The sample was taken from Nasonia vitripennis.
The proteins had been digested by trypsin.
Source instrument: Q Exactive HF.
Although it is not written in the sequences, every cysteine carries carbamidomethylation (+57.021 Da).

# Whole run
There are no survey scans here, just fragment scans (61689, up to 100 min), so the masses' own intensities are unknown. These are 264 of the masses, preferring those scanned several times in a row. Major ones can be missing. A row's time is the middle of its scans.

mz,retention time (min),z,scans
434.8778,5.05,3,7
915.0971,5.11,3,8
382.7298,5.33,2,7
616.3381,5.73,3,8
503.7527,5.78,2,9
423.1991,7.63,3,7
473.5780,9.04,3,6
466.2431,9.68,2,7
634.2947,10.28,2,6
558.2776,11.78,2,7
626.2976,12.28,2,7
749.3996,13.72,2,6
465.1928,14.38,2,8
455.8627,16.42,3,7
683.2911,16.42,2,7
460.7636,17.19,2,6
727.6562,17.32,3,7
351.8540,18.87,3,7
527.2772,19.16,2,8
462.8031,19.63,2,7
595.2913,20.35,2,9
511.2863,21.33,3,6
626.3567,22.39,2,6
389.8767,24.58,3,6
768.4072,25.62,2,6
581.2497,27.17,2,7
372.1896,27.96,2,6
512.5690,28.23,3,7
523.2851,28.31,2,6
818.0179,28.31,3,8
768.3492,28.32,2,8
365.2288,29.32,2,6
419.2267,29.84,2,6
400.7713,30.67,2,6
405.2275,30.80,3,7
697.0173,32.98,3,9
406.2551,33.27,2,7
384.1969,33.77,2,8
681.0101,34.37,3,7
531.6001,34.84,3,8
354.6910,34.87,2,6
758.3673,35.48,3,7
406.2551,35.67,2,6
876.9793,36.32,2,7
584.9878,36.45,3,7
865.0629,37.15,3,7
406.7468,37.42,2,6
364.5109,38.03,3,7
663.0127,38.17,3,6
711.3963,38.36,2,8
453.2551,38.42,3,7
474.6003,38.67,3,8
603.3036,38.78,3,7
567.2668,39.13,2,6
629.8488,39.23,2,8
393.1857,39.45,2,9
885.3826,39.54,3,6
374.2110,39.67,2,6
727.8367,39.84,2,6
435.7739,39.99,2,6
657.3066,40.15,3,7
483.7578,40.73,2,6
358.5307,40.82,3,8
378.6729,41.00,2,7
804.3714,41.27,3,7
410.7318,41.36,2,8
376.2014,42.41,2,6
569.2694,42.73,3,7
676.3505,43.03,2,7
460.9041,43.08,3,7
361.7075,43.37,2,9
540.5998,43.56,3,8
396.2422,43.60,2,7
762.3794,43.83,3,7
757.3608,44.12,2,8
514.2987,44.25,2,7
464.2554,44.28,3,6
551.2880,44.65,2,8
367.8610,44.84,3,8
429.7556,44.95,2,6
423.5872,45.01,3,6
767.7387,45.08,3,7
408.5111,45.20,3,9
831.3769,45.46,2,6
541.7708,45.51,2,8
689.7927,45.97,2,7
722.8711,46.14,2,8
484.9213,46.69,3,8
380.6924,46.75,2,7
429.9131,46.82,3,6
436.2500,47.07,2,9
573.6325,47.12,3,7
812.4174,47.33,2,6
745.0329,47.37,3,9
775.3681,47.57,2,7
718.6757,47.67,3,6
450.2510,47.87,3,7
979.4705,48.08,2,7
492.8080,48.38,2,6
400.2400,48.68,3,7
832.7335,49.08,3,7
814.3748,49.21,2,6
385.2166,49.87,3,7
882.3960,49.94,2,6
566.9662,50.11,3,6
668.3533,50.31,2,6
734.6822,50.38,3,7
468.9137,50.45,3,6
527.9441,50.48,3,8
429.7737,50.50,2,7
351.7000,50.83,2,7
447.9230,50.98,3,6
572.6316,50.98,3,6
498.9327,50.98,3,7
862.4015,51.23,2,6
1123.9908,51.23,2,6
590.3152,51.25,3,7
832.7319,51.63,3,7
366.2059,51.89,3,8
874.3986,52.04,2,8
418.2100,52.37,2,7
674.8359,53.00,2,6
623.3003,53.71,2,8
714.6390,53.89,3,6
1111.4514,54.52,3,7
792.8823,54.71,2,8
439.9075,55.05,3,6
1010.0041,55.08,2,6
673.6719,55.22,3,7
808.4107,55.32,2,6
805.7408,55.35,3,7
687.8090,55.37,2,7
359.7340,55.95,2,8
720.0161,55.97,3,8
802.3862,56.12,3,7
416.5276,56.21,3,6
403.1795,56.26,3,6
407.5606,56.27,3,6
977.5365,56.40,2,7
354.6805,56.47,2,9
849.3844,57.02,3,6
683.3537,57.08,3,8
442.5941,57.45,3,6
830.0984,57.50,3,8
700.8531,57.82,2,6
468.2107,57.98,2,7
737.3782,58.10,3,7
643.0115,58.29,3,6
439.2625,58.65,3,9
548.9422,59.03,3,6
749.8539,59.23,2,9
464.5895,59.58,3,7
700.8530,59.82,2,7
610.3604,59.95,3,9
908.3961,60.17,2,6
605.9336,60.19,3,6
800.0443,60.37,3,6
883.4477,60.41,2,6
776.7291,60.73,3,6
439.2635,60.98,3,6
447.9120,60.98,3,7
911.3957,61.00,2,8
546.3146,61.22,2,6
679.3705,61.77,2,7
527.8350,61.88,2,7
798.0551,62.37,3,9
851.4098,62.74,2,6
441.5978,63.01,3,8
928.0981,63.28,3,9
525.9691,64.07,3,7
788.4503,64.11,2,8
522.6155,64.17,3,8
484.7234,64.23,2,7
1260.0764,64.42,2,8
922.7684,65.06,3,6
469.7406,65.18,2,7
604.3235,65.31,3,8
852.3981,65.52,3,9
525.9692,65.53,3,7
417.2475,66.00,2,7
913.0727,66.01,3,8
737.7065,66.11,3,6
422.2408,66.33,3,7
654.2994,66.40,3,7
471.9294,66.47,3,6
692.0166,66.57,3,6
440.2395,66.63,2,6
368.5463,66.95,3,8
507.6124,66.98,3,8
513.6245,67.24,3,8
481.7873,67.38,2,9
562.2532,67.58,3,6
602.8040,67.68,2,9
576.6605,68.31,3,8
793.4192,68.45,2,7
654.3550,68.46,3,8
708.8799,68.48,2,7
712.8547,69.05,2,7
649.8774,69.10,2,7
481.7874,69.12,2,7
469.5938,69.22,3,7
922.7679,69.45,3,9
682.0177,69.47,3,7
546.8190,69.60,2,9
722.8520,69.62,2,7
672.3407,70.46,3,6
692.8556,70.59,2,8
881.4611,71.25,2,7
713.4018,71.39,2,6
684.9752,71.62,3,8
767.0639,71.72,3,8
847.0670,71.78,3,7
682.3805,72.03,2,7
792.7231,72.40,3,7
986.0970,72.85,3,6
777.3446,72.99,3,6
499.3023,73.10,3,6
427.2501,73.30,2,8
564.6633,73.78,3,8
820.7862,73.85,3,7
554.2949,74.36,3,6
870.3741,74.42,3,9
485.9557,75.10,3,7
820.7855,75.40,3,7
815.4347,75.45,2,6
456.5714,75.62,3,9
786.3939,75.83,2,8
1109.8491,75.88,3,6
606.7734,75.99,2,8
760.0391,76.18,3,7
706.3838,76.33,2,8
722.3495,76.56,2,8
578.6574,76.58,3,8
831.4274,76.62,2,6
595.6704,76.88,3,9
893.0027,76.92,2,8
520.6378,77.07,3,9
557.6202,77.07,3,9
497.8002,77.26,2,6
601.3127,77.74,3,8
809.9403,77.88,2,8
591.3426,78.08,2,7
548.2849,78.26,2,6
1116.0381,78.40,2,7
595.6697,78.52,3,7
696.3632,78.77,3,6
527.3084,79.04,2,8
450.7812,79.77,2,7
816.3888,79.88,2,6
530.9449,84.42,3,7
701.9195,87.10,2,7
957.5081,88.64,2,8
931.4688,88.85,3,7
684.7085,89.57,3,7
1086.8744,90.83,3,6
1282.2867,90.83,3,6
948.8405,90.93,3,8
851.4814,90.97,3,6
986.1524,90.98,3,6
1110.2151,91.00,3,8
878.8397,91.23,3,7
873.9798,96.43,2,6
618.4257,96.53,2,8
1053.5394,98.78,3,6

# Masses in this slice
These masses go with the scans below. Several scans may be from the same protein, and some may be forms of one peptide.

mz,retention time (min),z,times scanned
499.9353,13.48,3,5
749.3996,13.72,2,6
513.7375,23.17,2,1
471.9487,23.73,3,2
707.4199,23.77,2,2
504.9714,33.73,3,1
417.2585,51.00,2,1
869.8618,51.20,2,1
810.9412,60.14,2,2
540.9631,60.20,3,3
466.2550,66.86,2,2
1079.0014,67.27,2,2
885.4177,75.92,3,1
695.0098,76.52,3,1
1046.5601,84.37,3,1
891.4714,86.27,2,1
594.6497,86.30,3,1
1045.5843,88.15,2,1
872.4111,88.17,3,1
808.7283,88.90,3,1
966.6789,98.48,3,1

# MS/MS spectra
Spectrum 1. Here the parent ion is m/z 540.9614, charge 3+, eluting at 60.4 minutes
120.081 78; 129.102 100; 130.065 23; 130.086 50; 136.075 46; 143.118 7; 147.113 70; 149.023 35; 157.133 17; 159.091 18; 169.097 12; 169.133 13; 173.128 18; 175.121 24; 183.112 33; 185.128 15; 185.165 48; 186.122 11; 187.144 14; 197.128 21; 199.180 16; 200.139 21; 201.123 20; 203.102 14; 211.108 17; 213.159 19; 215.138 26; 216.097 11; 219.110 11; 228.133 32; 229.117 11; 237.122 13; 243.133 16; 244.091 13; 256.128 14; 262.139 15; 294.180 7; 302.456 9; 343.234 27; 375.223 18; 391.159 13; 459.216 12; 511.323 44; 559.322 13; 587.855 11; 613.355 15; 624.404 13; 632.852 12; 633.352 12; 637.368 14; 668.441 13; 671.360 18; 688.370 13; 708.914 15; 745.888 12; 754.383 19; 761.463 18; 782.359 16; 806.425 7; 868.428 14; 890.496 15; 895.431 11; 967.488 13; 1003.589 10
Hits:
- LNEFNIEHLPAPVK - 0.99
Protein: Nucleosome assembly protein 1-like 4 (A0A7M6UCW4)
Annotated peaks: 129.10 y1-H2O; 120.08 Imm-F; 147.11 y1; 130.09 y1-NH3; 511.32 y5; 228.13 b2; 343.23 y3; 200.14 a2; 761.46 y7; 211.11 b2-NH3; 890.50 y8; 559.32 y10++; 391.16 internal-NEF; 688.37 y12-H2O++; 624.40 y6; 633.35 y11++ iso1; 745.89 y13-NH3++; 632.85 y11++; 1003.59 y9

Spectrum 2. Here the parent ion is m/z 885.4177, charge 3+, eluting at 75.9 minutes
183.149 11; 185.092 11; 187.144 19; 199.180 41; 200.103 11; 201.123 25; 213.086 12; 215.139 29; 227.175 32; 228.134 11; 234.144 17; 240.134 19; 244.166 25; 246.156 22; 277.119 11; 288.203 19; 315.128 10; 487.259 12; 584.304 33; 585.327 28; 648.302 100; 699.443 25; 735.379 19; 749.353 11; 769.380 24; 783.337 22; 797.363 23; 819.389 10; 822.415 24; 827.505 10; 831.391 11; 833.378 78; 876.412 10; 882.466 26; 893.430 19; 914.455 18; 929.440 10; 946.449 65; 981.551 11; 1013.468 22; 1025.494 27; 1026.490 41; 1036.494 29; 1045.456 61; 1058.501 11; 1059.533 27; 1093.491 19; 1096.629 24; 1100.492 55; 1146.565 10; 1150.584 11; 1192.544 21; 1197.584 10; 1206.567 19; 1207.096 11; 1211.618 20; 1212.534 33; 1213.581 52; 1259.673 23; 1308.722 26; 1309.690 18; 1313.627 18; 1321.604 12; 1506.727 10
Hits:
- TSHGDDLGYVFEANSILGQPM[+15.9949]EQK with an M+2 precursor - 0.85
Protein: Carboxylesterase type B domain-containing protein (100122116, A0A7M7G7P1)
Annotated peaks: 648.30 y5; 833.38 y7; 946.45 y8; 1045.46 b10; 584.30 y5-CH4SO; 1059.53 y9; 882.47 y8-CH4SO; 769.38 y7-CH4SO; 783.34 b8; 1192.54 b11; 1313.63 y12-H2O; 929.44 y8-NH3; 1146.57 y10; 315.13 internal-EAN

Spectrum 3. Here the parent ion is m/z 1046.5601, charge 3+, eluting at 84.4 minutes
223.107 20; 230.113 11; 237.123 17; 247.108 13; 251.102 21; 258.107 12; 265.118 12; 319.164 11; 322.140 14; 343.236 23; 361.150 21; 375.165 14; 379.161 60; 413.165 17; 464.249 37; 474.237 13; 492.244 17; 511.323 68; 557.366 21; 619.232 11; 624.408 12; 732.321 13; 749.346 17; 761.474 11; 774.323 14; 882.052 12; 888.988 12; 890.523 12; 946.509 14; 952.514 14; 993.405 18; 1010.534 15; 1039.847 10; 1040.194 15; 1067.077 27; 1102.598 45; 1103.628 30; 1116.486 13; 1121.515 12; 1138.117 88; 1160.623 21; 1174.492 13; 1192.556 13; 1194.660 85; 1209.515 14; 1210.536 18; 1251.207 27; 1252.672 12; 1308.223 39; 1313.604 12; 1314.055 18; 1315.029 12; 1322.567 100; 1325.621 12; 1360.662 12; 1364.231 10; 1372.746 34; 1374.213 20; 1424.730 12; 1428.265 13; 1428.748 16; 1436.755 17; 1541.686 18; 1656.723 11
Hits:
- YTQENLLAALQDRLNEFNIEHLPAPVK with an M+1 precursor - 0.99
Protein: Nucleosome assembly protein 1-like 4 (A0A7M6UCW4)
Annotated peaks: 1138.12 y20++; 1194.66 y21++; 511.32 y5; 1102.60 y19++; 1308.22 y23++; 1372.75 y24++; 1251.21 y22++; 1067.08 y18++; 343.24 y3; 1436.76 y25++; 237.12 a2; 749.35 b6; 1010.53 y17++; 375.17 b3-H2O; 946.51 y16++; 1428.27 y25-NH3++; 732.32 b6-NH3; 247.11 b2-H2O; 1360.66 b12; 888.99 y15++; 890.52 y8; 258.11 internal-QE; 624.41 y6; 265.12 b2; 619.23 b5-NH3; 761.47 y7; 230.11 internal-TQ; 1364.23 y24-NH3++

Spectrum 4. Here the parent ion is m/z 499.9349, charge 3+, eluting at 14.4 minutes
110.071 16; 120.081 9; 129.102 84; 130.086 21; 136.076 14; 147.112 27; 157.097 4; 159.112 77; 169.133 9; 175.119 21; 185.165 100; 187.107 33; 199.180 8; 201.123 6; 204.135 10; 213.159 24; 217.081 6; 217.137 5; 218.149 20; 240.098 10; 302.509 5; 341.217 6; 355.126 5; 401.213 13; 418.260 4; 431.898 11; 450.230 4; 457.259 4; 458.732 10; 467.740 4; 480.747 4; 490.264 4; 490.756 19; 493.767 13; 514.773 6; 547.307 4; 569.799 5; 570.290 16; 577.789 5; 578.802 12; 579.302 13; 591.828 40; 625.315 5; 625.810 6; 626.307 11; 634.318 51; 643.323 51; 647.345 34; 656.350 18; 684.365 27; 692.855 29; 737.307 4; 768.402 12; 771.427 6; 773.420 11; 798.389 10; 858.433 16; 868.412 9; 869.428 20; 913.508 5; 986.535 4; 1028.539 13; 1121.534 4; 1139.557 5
Hits:
- LVEQDTKHESLAK - 0.99
Protein: Carboxylesterase type B domain-containing protein (100122116, A0A7M7G7P1)
Annotated peaks: 185.17 a2; 129.10 y1-H2O; 634.32 y11-H2O++; 643.32 y11++; 692.86 y12++; 684.37 y6; 147.11 y1; 213.16 b2; 130.09 y1-NH3; 218.15 y2; 570.29 y10-NH3++; 110.07 Imm-H; 1028.54 y9; 579.30 y10++ iso1; 578.80 y10++; 217.08 internal-DT; 514.77 y9++; 201.12 y2-NH3; 913.51 y8; 569.80 y10-H2O++; 1139.56 y10-NH3; 418.26 y4; 457.26 y8++; 547.31 y5

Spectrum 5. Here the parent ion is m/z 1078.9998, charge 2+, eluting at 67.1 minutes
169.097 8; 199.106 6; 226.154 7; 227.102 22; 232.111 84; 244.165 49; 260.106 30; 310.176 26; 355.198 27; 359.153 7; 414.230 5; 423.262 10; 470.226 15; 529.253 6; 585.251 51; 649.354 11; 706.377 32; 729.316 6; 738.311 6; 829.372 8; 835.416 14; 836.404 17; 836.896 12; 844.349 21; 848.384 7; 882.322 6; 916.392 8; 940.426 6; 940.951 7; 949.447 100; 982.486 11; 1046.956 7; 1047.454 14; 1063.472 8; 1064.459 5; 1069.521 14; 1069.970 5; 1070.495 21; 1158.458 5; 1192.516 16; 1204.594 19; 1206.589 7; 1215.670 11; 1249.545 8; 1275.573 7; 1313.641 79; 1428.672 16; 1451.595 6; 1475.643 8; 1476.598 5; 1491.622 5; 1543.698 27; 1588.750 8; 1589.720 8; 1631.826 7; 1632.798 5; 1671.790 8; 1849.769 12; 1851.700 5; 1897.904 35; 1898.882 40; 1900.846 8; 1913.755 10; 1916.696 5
Hits:
- CVPEKDDPFSFEGPEIYK - 0.99
Protein: Nucleosome assembly protein 1-like 4 (A0A7M6UCW4)
Annotated peaks: 949.45 y16++; 232.11 a2; 1313.64 y11; 585.25 internal-PEKDD; 1897.90 y16; 706.38 y6; 260.11 b2; 355.20 internal-PEK; 1543.70 y13; 310.18 y2; 227.10 internal-PE; 844.35 b7; 836.40 y14++; 1428.67 y12; 470.23 internal-PEKD; 835.42 y7; 1069.52 y9; 649.35 y5; 982.49 y8; 423.26 y3; 1671.79 y14; 359.15 internal-KDD; 729.32 b6; 199.11 internal-PE-CO; 1491.62 b13-NH3

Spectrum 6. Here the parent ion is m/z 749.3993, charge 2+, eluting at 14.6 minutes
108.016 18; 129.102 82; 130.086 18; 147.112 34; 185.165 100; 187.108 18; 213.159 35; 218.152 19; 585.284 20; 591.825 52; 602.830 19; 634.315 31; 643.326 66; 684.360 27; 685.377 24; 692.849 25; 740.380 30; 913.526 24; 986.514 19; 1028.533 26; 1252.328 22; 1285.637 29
The same neutral mass as scan 4, in a different charge state and at about the same time. The peaks in common include scan 4's b2, y1, y2, y6, y8, y9, y11++ and y12++.
Hits:
- LVEQDTKHESLAK - 0.99
Protein: Carboxylesterase type B domain-containing protein (100122116, A0A7M7G7P1)
Annotated peaks: 185.17 a2; 129.10 y1-H2O; 643.33 y11++; 213.16 b2; 147.11 y1; 634.32 y11-H2O++; 740.38 p-H2O++; 1285.64 y11; 684.36 y6; 1028.53 y9; 692.85 y12++; 913.53 y8; 585.28 b5; 218.15 y2; 130.09 y1-NH3

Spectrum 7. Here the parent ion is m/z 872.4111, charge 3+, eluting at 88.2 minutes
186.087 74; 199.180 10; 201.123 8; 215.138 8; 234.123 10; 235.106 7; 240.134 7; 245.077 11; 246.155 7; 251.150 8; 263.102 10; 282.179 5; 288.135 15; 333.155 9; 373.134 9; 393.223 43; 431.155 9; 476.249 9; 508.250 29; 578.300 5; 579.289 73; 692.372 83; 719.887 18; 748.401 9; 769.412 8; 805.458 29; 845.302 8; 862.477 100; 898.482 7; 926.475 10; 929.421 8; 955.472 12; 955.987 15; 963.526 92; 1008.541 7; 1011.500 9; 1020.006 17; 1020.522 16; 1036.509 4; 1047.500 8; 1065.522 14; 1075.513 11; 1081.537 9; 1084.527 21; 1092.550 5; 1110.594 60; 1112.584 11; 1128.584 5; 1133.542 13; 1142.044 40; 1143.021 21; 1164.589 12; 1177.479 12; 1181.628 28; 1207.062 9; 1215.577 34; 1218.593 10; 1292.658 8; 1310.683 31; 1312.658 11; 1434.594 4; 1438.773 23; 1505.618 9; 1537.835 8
Hits:
- ANFDEEDEQVKEAFTGLIADFAR - 0.99
Protein: Carboxylesterase type B domain-containing protein (100122116, A0A7M7G7P1)
Annotated peaks: 862.48 y8; 963.53 y9; 692.37 y6; 186.09 b2; 579.29 y5; 1110.59 y10; 393.22 y3; 1142.04 y20++; 1215.58 y21++; 1310.68 y12; 508.25 y4; 805.46 y7; 1181.63 y11; 1438.77 y13; 1084.53 y19++; 719.89 y13++; 1020.01 y18++; 1075.51 y19-H2O++; 245.08 internal-DE; 263.10 internal-FD; 1011.50 y18-NH3++; 1207.06 y21-NH3++; 431.16 b4-NH3; 333.16 b3; 373.13 internal-DEQ; 476.25 internal-KEAF; 1537.84 y14; 1292.66 y12-H2O; 246.16 y2; 235.11 internal-FD-CO; 1434.59 b12

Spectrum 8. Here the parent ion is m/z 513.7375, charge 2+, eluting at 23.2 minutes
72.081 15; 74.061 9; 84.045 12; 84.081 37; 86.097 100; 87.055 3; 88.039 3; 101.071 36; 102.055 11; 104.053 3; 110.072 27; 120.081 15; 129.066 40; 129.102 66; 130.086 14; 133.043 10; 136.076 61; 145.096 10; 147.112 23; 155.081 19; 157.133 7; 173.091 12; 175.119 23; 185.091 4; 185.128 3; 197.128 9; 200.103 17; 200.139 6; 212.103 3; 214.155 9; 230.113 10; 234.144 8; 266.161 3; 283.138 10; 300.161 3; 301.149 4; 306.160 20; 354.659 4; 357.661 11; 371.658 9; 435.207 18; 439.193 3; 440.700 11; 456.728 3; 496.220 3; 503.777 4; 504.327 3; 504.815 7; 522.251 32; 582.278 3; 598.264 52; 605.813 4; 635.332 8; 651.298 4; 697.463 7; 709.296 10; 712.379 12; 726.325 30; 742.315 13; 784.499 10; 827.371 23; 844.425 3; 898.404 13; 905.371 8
Hits:
- GAATQYEMR - 0.99
Protein: Carboxylesterase type B domain-containing protein (100122116, A0A7M7G7P1)
Annotated peaks: 136.08 Imm-Y; 598.26 y4; 129.07 b2; 101.07 a2; 726.33 y5; 175.12 y1; 827.37 y6; 306.16 y2; 435.21 y3; 200.10 b3; 898.40 y7; 84.05 Imm-E-H2O; 440.70 y7-H2O++; 102.06 Imm-E; 283.14 b4-H2O; 709.30 y5-NH3; 74.06 Imm-T; 301.15 b4; 354.66 y5-H2O++; 104.05 Imm-M
Likely interfering peptide: CPRPACYISGGSSK [z=3] - 147.11 y1; 234.14 y2; 522.25 y6; 582.28 b5; 635.33 y7; 742.32 b6; 905.37 b7

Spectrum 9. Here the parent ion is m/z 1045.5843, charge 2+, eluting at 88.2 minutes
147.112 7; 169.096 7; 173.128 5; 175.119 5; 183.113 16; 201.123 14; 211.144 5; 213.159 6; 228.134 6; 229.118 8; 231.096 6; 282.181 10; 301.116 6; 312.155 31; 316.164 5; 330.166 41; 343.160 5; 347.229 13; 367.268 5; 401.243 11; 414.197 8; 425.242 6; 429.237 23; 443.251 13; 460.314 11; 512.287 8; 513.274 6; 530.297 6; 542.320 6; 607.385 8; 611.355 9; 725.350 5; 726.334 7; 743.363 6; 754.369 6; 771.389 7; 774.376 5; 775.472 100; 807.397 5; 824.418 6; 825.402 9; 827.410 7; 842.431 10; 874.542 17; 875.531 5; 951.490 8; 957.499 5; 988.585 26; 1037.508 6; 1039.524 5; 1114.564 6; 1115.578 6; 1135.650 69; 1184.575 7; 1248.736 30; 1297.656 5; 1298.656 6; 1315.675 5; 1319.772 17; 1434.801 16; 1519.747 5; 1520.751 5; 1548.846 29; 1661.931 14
Hits:
- VTEVLNDAIFNVPAFLTVK - 0.99
Protein: Carboxylesterase type B domain-containing protein (100122116, A0A7M7G7P1)
Annotated peaks: 775.47 y7; 1135.65 y10; 330.17 b3; 312.16 b3-H2O; 1248.74 y11; 1548.85 y14; 988.59 y9; 429.24 b4; 874.54 y8; 1319.77 y12; 183.11 b2-H2O; 1434.80 y13; 201.12 b2; 1661.93 y15; 443.25 internal-TEVL; 347.23 y3; 460.31 y4; 401.24 a4; 842.43 b8; 825.40 b8-NH3; 414.20 internal-LNDA; 607.39 y5; 229.12 internal-EV; 147.11 y1; 771.39 b7; 169.10 internal-PA; 228.13 internal-LN; 530.30 internal-PAFLT; 754.37 b7-NH3; 542.32 b5; 213.16 internal-VL; 231.10 internal-TE; 824.42 b8-H2O; 1298.66 b12-NH3; 301.12 internal-NDA; 173.13 a2; 343.16 internal-LND; 316.16 internal-PAF

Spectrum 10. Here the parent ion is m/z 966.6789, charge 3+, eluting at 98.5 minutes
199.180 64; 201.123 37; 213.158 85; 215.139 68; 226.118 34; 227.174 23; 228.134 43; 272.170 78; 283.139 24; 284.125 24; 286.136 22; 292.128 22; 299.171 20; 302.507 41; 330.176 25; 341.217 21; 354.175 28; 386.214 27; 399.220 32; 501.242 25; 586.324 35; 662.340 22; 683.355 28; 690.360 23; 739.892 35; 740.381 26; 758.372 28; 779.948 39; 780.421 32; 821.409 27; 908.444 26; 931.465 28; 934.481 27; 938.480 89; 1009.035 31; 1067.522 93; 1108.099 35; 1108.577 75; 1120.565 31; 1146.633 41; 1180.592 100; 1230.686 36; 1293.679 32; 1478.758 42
Hits: no peptide assigned

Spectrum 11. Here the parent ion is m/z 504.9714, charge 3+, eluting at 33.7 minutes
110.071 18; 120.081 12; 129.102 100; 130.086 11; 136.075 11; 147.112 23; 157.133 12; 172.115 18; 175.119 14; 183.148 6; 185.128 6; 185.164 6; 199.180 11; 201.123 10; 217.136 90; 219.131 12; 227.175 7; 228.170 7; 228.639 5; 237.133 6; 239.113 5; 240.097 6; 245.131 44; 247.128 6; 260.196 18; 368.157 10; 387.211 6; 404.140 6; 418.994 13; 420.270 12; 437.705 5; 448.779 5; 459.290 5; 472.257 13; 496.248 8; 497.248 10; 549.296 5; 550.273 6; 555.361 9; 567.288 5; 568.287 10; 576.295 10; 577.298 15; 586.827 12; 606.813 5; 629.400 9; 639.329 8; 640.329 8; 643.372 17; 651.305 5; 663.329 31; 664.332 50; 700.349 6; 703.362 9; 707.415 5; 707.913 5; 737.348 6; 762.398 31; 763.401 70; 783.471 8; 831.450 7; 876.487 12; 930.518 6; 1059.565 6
Hits:
- VKIIEVKDEAQIK - 0.90
Protein: Nucleosome assembly protein 1-like 4 (A0A7M6UCW4)
Annotated peaks: 129.10 y1-H2O; 147.11 y1; 260.20 y2; 643.37 y11++; 586.83 y10++; 130.09 y1-NH3; 703.36 y6; 831.45 y7; 228.17 b2; 930.52 y8; 1059.57 y9; 707.91 y12++ iso1; 707.42 y12++; 459.29 y4

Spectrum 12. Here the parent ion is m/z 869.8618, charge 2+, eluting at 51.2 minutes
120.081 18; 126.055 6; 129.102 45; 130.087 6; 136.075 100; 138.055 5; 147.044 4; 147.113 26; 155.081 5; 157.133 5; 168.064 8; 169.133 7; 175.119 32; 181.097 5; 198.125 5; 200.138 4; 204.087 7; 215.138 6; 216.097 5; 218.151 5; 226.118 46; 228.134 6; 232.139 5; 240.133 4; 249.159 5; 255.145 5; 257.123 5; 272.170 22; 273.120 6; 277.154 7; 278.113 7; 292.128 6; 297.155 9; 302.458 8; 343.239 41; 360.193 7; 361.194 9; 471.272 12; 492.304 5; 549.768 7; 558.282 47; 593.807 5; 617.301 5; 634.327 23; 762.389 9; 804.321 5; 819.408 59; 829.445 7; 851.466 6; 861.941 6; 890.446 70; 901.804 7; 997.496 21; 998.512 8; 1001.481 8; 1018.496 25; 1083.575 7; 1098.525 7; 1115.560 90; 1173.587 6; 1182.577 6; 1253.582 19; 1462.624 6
Hits: no reliable match

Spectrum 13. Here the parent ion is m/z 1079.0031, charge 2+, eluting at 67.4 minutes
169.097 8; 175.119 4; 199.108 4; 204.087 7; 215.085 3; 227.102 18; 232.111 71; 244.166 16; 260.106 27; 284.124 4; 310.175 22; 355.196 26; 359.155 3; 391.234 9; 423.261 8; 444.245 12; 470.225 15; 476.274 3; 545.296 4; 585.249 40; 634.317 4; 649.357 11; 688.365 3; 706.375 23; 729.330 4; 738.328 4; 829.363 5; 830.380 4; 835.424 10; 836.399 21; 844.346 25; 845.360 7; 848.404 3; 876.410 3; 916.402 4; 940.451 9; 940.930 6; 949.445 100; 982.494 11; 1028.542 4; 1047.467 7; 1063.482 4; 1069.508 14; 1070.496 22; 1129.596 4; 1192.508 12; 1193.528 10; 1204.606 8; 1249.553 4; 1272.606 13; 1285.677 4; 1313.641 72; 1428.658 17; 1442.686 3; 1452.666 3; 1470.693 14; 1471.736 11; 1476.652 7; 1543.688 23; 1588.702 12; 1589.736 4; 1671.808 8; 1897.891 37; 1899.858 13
Same precursor as scan 5 and at about the same time. Shared peaks include scan 5's y9, y11, y12, y13, y14, y14++, y16 and y16++.
Hits:
- CVPEKDDPFSFEGPEIYK - 0.90
Protein: Nucleosome assembly protein 1-like 4 (A0A7M6UCW4)
Annotated peaks: 949.45 y16++; 1313.64 y11; 232.11 a2; 585.25 internal-PEKDD; 1897.89 y16; 260.11 b2; 355.20 internal-PEK; 844.35 b7; 706.38 y6; 1543.69 y13; 1070.50 p-NH3++; 310.18 y2; 836.40 y14++; 227.10 internal-PE; 1428.66 y12; 470.23 internal-PEKD; 1069.51 y9; 649.36 y5; 982.49 y8; 835.42 y7; 940.45 y16-H2O++; 423.26 y3; 1671.81 y14; 940.93 y16-NH3++; 729.33 b6; 284.12 internal-EGP; 199.11 internal-PE-CO; 359.16 internal-KDD; 688.37 y6-H2O

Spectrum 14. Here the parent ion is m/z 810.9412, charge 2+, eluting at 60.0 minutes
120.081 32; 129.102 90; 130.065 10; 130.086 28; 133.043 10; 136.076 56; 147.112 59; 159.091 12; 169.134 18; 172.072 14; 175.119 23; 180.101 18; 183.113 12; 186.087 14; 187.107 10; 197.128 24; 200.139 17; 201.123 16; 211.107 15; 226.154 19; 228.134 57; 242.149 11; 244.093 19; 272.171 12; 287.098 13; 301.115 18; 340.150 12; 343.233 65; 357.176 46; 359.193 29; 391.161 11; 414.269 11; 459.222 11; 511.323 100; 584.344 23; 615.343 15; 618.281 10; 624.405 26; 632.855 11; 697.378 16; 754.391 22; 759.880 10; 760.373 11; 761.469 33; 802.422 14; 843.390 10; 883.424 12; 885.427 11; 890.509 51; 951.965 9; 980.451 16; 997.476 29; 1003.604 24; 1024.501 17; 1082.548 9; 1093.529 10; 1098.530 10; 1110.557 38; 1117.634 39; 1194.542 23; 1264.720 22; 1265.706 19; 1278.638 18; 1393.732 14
Same neutral mass as scan 1, in a different charge state and at about the same time. The peaks in common include that scan's y1, y3, y5, y6, y7, y8, y9 and y11++.
Hits:
- LNEFNIEHLPAPVK - 0.99
Protein: Nucleosome assembly protein 1-like 4 (A0A7M6UCW4)
Annotated peaks: 511.32 y5; 129.10 y1-H2O; 343.23 y3; 147.11 y1; 228.13 b2; 890.51 y8; 357.18 b3; 1117.63 y10; 1110.56 b9; 761.47 y7; 120.08 Imm-F; 997.48 b8; 130.09 y1-NH3; 624.41 y6; 1003.60 y9; 197.13 internal-PV; 1264.72 y11; 754.39 y13++; 244.09 internal-NE; 169.13 internal-PV-CO; 1278.64 b11; 200.14 a2; 980.45 b8-NH3; 697.38 y12++; 211.11 b2-NH3; 802.42 p-NH3++; 1393.73 y12; 340.15 b3-NH3; 414.27 y4; 632.86 y11++; 391.16 internal-NEF; 843.39 b7-NH3; 618.28 b5; 1093.53 b9-NH3

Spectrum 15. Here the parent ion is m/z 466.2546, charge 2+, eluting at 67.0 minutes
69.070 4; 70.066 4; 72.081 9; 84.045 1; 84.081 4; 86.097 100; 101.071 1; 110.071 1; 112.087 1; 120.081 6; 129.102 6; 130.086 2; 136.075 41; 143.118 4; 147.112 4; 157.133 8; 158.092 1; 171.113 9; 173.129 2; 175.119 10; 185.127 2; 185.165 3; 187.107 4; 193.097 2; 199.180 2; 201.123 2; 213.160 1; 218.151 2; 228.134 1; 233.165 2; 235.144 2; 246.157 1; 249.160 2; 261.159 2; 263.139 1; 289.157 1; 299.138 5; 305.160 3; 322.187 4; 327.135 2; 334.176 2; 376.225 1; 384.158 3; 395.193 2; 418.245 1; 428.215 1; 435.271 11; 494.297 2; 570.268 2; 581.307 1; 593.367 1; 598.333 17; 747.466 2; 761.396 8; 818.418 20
Hits:
- IGYYLFR - 0.99
Protein: Carboxylesterase type B domain-containing protein (100122116, A0A7M7G7P1)
Annotated peaks: 86.10 Imm-L/I; 136.08 Imm-Y; 818.42 y6; 598.33 y4; 435.27 y3; 175.12 y1; 171.11 b2; 761.40 y5; 120.08 Imm-F; 299.14 internal-YY-CO; 143.12 a2; 322.19 y2; 305.16 y2-NH3; 384.16 internal-GYY; 334.18 b3; 261.16 internal-LF; 327.14 internal-YY; 233.17 internal-LF-CO; 158.09 y1-NH3; 581.31 y4-NH3; 418.25 y3-NH3; 112.09 Imm-R-NH3

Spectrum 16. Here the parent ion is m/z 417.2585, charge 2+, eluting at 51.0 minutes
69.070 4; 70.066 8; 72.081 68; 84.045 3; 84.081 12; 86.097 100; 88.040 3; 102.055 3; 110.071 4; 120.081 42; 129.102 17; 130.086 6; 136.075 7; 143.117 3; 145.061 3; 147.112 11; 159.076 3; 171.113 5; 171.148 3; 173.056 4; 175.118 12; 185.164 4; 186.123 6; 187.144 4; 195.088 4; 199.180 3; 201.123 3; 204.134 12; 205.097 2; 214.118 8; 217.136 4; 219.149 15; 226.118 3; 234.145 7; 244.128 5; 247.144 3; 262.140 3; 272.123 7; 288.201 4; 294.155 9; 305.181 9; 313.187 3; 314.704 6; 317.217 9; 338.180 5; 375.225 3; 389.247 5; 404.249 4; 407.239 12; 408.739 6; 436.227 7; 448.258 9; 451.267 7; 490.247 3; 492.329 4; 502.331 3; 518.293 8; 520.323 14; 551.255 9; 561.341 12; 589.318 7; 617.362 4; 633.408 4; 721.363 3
Hits: no peptide assigned

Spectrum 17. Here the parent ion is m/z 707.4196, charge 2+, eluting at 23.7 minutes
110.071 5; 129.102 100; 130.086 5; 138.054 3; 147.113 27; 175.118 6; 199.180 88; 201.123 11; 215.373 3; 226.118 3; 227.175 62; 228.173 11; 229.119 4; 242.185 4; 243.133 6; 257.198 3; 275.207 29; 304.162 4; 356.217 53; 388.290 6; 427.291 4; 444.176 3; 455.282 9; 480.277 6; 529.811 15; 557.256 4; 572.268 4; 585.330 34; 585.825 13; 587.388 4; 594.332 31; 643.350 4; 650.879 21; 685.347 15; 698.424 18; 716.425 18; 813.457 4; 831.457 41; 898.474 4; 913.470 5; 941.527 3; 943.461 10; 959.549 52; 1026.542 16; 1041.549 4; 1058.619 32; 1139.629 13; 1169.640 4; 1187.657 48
Hits:
- IIEVKDEAQIKK - 0.99
Protein: Nucleosome assembly protein 1-like 4 (A0A7M6UCW4)
Annotated peaks: 129.10 y1-H2O; 199.18 a2; 227.18 b2; 356.22 b3; 959.55 y8; 1187.66 y10; 831.46 y7; 585.33 y10-H2O++; 1058.62 y9; 594.33 y10++; 275.21 y2; 147.11 y1; 650.88 y11++; 716.43 y6; 1026.54 b9; 529.81 y9++; 1139.63 b10; 585.83 y10-NH3++; 201.12 internal-EV-CO; 455.28 b4; 243.13 internal-IE; 480.28 y8++; 388.29 y3; 130.09 y1-NH3; 587.39 y5; 242.19 internal-IK; 427.29 a4; 898.47 b8; 1169.64 y10-H2O; 229.12 internal-EV; 941.53 y8-H2O; 257.20 y2-H2O

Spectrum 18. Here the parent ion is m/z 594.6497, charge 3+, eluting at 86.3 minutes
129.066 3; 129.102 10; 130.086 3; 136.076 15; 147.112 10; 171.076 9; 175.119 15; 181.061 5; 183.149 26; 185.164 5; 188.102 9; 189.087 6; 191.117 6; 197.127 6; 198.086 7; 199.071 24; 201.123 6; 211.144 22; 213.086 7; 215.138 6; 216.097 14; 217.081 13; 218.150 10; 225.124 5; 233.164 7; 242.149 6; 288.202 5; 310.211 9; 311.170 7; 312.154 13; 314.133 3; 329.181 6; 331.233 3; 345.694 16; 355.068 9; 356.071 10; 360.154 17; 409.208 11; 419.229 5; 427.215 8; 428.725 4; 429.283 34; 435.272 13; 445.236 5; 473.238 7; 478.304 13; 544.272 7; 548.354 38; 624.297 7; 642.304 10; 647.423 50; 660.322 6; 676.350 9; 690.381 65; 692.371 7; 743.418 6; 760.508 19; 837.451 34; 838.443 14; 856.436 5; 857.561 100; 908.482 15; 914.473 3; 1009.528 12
Hits:
- NTITETLTAFPDFLAK - 0.99
Protein: Carboxylesterase type B domain-containing protein (100122116, A0A7M7G7P1)
Annotated peaks: 690.38 y6; 837.45 y7; 199.07 b2-NH3; 360.15 internal-FPD; 345.69 y6++; 908.48 y8; 216.10 b2; 312.15 b3-NH3; 478.30 y4; 1009.53 y9; 218.15 y2; 129.10 y1-H2O; 147.11 y1; 642.30 b6-H2O; 188.10 a2; 311.17 b3-H2O; 198.09 b2-H2O; 473.24 internal-PDFL; 544.27 internal-PDFLA; 201.12 y2-NH3; 660.32 b6; 329.18 b3; 856.44 b8-H2O; 419.23 y7++; 130.09 y1-NH3; 331.23 y3
Likely interfering peptide: ESLPLVIFLR [z=2] - 175.12 y1; 217.08 b2; 288.20 y2; 427.22 b4; 435.27 y3; 548.35 y4; 647.42 y5; 760.51 y6; 857.56 y7

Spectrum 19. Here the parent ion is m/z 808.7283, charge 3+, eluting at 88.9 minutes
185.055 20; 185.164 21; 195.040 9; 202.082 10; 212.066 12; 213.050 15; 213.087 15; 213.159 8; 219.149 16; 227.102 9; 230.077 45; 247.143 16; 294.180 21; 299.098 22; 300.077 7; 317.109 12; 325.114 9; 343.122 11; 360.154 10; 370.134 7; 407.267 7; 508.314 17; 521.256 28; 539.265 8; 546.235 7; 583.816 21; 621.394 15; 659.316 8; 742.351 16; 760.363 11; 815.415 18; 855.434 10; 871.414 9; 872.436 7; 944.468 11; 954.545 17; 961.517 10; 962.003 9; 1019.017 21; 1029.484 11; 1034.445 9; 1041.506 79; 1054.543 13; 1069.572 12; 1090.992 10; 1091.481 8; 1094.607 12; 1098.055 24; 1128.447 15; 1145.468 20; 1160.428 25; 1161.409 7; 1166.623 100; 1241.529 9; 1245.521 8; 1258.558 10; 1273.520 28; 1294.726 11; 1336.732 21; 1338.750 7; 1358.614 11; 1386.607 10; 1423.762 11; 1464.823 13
Hits:
- DNSADDENVKGIPDFWLTIFK - 0.99
Protein: Nucleosome assembly protein 1-like 4 (A0A7M6UCW4)
Annotated peaks: 1166.62 y9; 230.08 b2; 1098.06 y19++; 299.10 b3-H2O; 1336.73 y11; 294.18 y2; 583.82 y9++; 1019.02 y17++; 1145.47 b11; 508.31 y4; 954.55 y7; 621.39 y5; 213.05 b2-NH3; 213.09 internal-PD; 1128.45 b11-NH3; 1464.82 y12; 1054.54 y18++; 1069.57 y8; 212.07 b2-H2O; 317.11 b3; 760.36 internal-PDFWLT; 202.08 a2; 961.52 y16++; 360.15 internal-PDF; 1258.56 b12; 1241.53 b12-NH3; 659.32 internal-PDFWL; 546.24 internal-PDFW; 407.27 y3; 370.13 b4-H2O

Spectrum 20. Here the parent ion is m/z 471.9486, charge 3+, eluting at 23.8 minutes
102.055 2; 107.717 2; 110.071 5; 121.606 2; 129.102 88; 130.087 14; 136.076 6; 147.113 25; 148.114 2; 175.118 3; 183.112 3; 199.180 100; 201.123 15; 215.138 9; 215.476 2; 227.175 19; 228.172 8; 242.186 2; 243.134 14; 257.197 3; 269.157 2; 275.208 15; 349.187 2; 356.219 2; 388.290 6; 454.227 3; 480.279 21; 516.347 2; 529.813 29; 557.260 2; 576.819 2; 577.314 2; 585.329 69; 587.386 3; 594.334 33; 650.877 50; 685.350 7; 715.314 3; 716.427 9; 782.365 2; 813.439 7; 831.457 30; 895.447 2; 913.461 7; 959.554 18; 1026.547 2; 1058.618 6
The same neutral mass as scan 17, at another charge and at about the same time. Shared peaks include that scan's y6, y7, y8, y8++, y9, y9++, y10++ and y11++.
Hits:
- IIEVKDEAQIKK - 0.99
Protein: Nucleosome assembly protein 1-like 4 (A0A7M6UCW4)
Annotated peaks: 199.18 a2; 129.10 y1-H2O; 585.33 y10-H2O++; 650.88 y11++; 594.33 y10++; 831.46 y7; 529.81 y9++; 147.11 y1; 480.28 y8++; 227.18 b2; 959.55 y8; 275.21 y2; 243.13 internal-IE; 130.09 y1-NH3; 215.14 internal-IE-CO; 716.43 y6; 228.17 internal-VK; 813.44 y7-H2O; 388.29 y3; 1058.62 y9; 587.39 y5; 257.20 y2-H2O; 1026.55 b9; 516.35 y4; 148.11 y1 iso1; 242.19 internal-IK; 356.22 b3; 102.06 Imm-E

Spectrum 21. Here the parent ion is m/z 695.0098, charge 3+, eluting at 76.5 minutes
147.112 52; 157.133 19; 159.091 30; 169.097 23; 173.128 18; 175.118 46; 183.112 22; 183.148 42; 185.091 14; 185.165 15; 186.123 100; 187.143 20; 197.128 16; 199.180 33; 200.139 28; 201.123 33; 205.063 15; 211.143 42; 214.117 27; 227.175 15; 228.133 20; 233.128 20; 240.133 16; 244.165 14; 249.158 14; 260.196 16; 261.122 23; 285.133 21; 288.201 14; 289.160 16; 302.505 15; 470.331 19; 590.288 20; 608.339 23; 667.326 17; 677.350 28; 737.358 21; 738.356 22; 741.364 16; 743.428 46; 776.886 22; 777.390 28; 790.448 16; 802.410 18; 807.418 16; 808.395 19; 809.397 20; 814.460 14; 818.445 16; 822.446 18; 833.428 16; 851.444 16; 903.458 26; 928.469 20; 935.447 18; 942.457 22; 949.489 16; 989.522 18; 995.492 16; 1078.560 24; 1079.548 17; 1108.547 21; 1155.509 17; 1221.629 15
Hits:
- NVGM[+15.9949]LAEMLQEHDEPILK - 0.99
Protein: Nucleosome assembly protein 1-like 4 (A0A7M6UCW4)
Annotated peaks: 186.12 a2; 147.11 y1; 777.39 y13++ iso1; 214.12 b2; 903.46 y16-CH4SO++; 776.89 y13++; 1108.55 y9; 187.14 y3++; 470.33 y4; 935.45 y16++; 741.36 y12++; 833.43 y14++; 260.20 y2; 1221.63 y10

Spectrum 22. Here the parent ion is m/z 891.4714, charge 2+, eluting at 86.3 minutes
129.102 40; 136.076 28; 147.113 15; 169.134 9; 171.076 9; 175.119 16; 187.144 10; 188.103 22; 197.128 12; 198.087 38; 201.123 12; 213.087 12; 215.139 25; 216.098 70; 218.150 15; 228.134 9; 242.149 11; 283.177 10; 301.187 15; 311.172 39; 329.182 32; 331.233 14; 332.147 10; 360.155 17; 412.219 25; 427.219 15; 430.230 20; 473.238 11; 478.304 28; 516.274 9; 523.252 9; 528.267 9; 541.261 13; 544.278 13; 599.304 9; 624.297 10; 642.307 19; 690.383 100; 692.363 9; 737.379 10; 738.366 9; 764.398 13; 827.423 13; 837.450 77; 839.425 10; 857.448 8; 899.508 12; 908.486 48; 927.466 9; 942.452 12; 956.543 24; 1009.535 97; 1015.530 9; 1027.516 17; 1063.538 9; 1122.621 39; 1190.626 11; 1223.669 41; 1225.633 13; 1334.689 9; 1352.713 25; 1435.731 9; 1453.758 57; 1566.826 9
Same neutral mass as scan 18, at another charge and at about the same time. The peaks in common include scan 18's y1, y2, y3, y4, y6, y7, y8 and y9.
Hits:
- NTITETLTAFPDFLAK - 0.99
Protein: Carboxylesterase type B domain-containing protein (100122116, A0A7M7G7P1)
Annotated peaks: 690.38 y6; 1009.54 y9; 837.45 y7; 216.10 b2; 1453.76 y13; 908.49 y8; 1223.67 y11; 129.10 y1-H2O; 1122.62 y10; 311.17 b3-H2O; 198.09 b2-H2O; 329.18 b3; 478.30 y4; 215.14 internal-TI; 412.22 b4-H2O; 1352.71 y12; 188.10 a2; 430.23 b4; 642.31 b6-H2O; 360.16 internal-FPD; 147.11 y1; 218.15 y2; 301.19 a3; 331.23 y3; 544.28 internal-PDFLA; 541.26 b5-H2O; 201.12 y2-NH3; 213.09 internal-PD; 197.13 internal-TI-H2O; 473.24 internal-PDFL; 187.14 internal-TI-CO; 332.15 internal-TET; 1334.69 y12-H2O

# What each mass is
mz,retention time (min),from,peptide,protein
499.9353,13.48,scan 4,LVEQDTKHESLAK,Carboxylesterase type B domain-containing protein (A0A7M7G7P1)
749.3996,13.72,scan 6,LVEQDTKHESLAK,Carboxylesterase type B domain-containing protein (A0A7M7G7P1)
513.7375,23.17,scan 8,GAATQYEMR,Carboxylesterase type B domain-containing protein (A0A7M7G7P1)
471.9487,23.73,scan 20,IIEVKDEAQIKK,Nucleosome assembly protein 1-like 4 (A0A7M6UCW4)
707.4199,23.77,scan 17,IIEVKDEAQIKK,Nucleosome assembly protein 1-like 4 (A0A7M6UCW4)
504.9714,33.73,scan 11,VKIIEVKDEAQIK,Nucleosome assembly protein 1-like 4 (A0A7M6UCW4)
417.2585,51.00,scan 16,not assigned,-
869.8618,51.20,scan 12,not assigned,-
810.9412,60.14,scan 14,LNEFNIEHLPAPVK,Nucleosome assembly protein 1-like 4 (A0A7M6UCW4)
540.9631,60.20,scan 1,LNEFNIEHLPAPVK,Nucleosome assembly protein 1-like 4 (A0A7M6UCW4)
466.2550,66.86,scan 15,IGYYLFR,Carboxylesterase type B domain-containing protein (A0A7M7G7P1)
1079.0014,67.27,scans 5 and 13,CVPEKDDPFSFEGPEIYK,Nucleosome assembly protein 1-like 4 (A0A7M6UCW4)
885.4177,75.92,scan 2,TSHGDDLGYVFEANSILGQPM[+15.9949]EQK with an M+2 precursor,Carboxylesterase type B domain-containing protein (A0A7M7G7P1)
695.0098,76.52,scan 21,NVGM[+15.9949]LAEMLQEHDEPILK,Nucleosome assembly protein 1-like 4 (A0A7M6UCW4)
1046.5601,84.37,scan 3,YTQENLLAALQDRLNEFNIEHLPAPVK with an M+1 precursor,Nucleosome assembly protein 1-like 4 (A0A7M6UCW4)
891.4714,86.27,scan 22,NTITETLTAFPDFLAK,Carboxylesterase type B domain-containing protein (A0A7M7G7P1)
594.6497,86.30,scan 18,NTITETLTAFPDFLAK,Carboxylesterase type B domain-containing protein (A0A7M7G7P1)
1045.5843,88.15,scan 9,VTEVLNDAIFNVPAFLTVK,Carboxylesterase type B domain-containing protein (A0A7M7G7P1)
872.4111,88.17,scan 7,ANFDEEDEQVKEAFTGLIADFAR,Carboxylesterase type B domain-containing protein (A0A7M7G7P1)
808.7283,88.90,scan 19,DNSADDENVKGIPDFWLTIFK,Nucleosome assembly protein 1-like 4 (A0A7M6UCW4)
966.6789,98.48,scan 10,not assigned,-

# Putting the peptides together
- Scans 1, 3, 5, 11, 13, 14, 17, 19, 20 and 21: 7 peptides of Nucleosome assembly protein 1-like 4 (A0A7M6UCW4). These scans cover residues 29-55, 130-182 and 224-241 of its 386 residues.
- Scans 2, 4, 6, 7, 8, 9, 15, 18 and 22: 7 peptides of Carboxylesterase type B domain-containing protein (100122116, A0A7M7G7P1). These scans cover residues 64-70, 151-159, 296-308, 377-392, 442-460 and 501-547 of its 742 residues.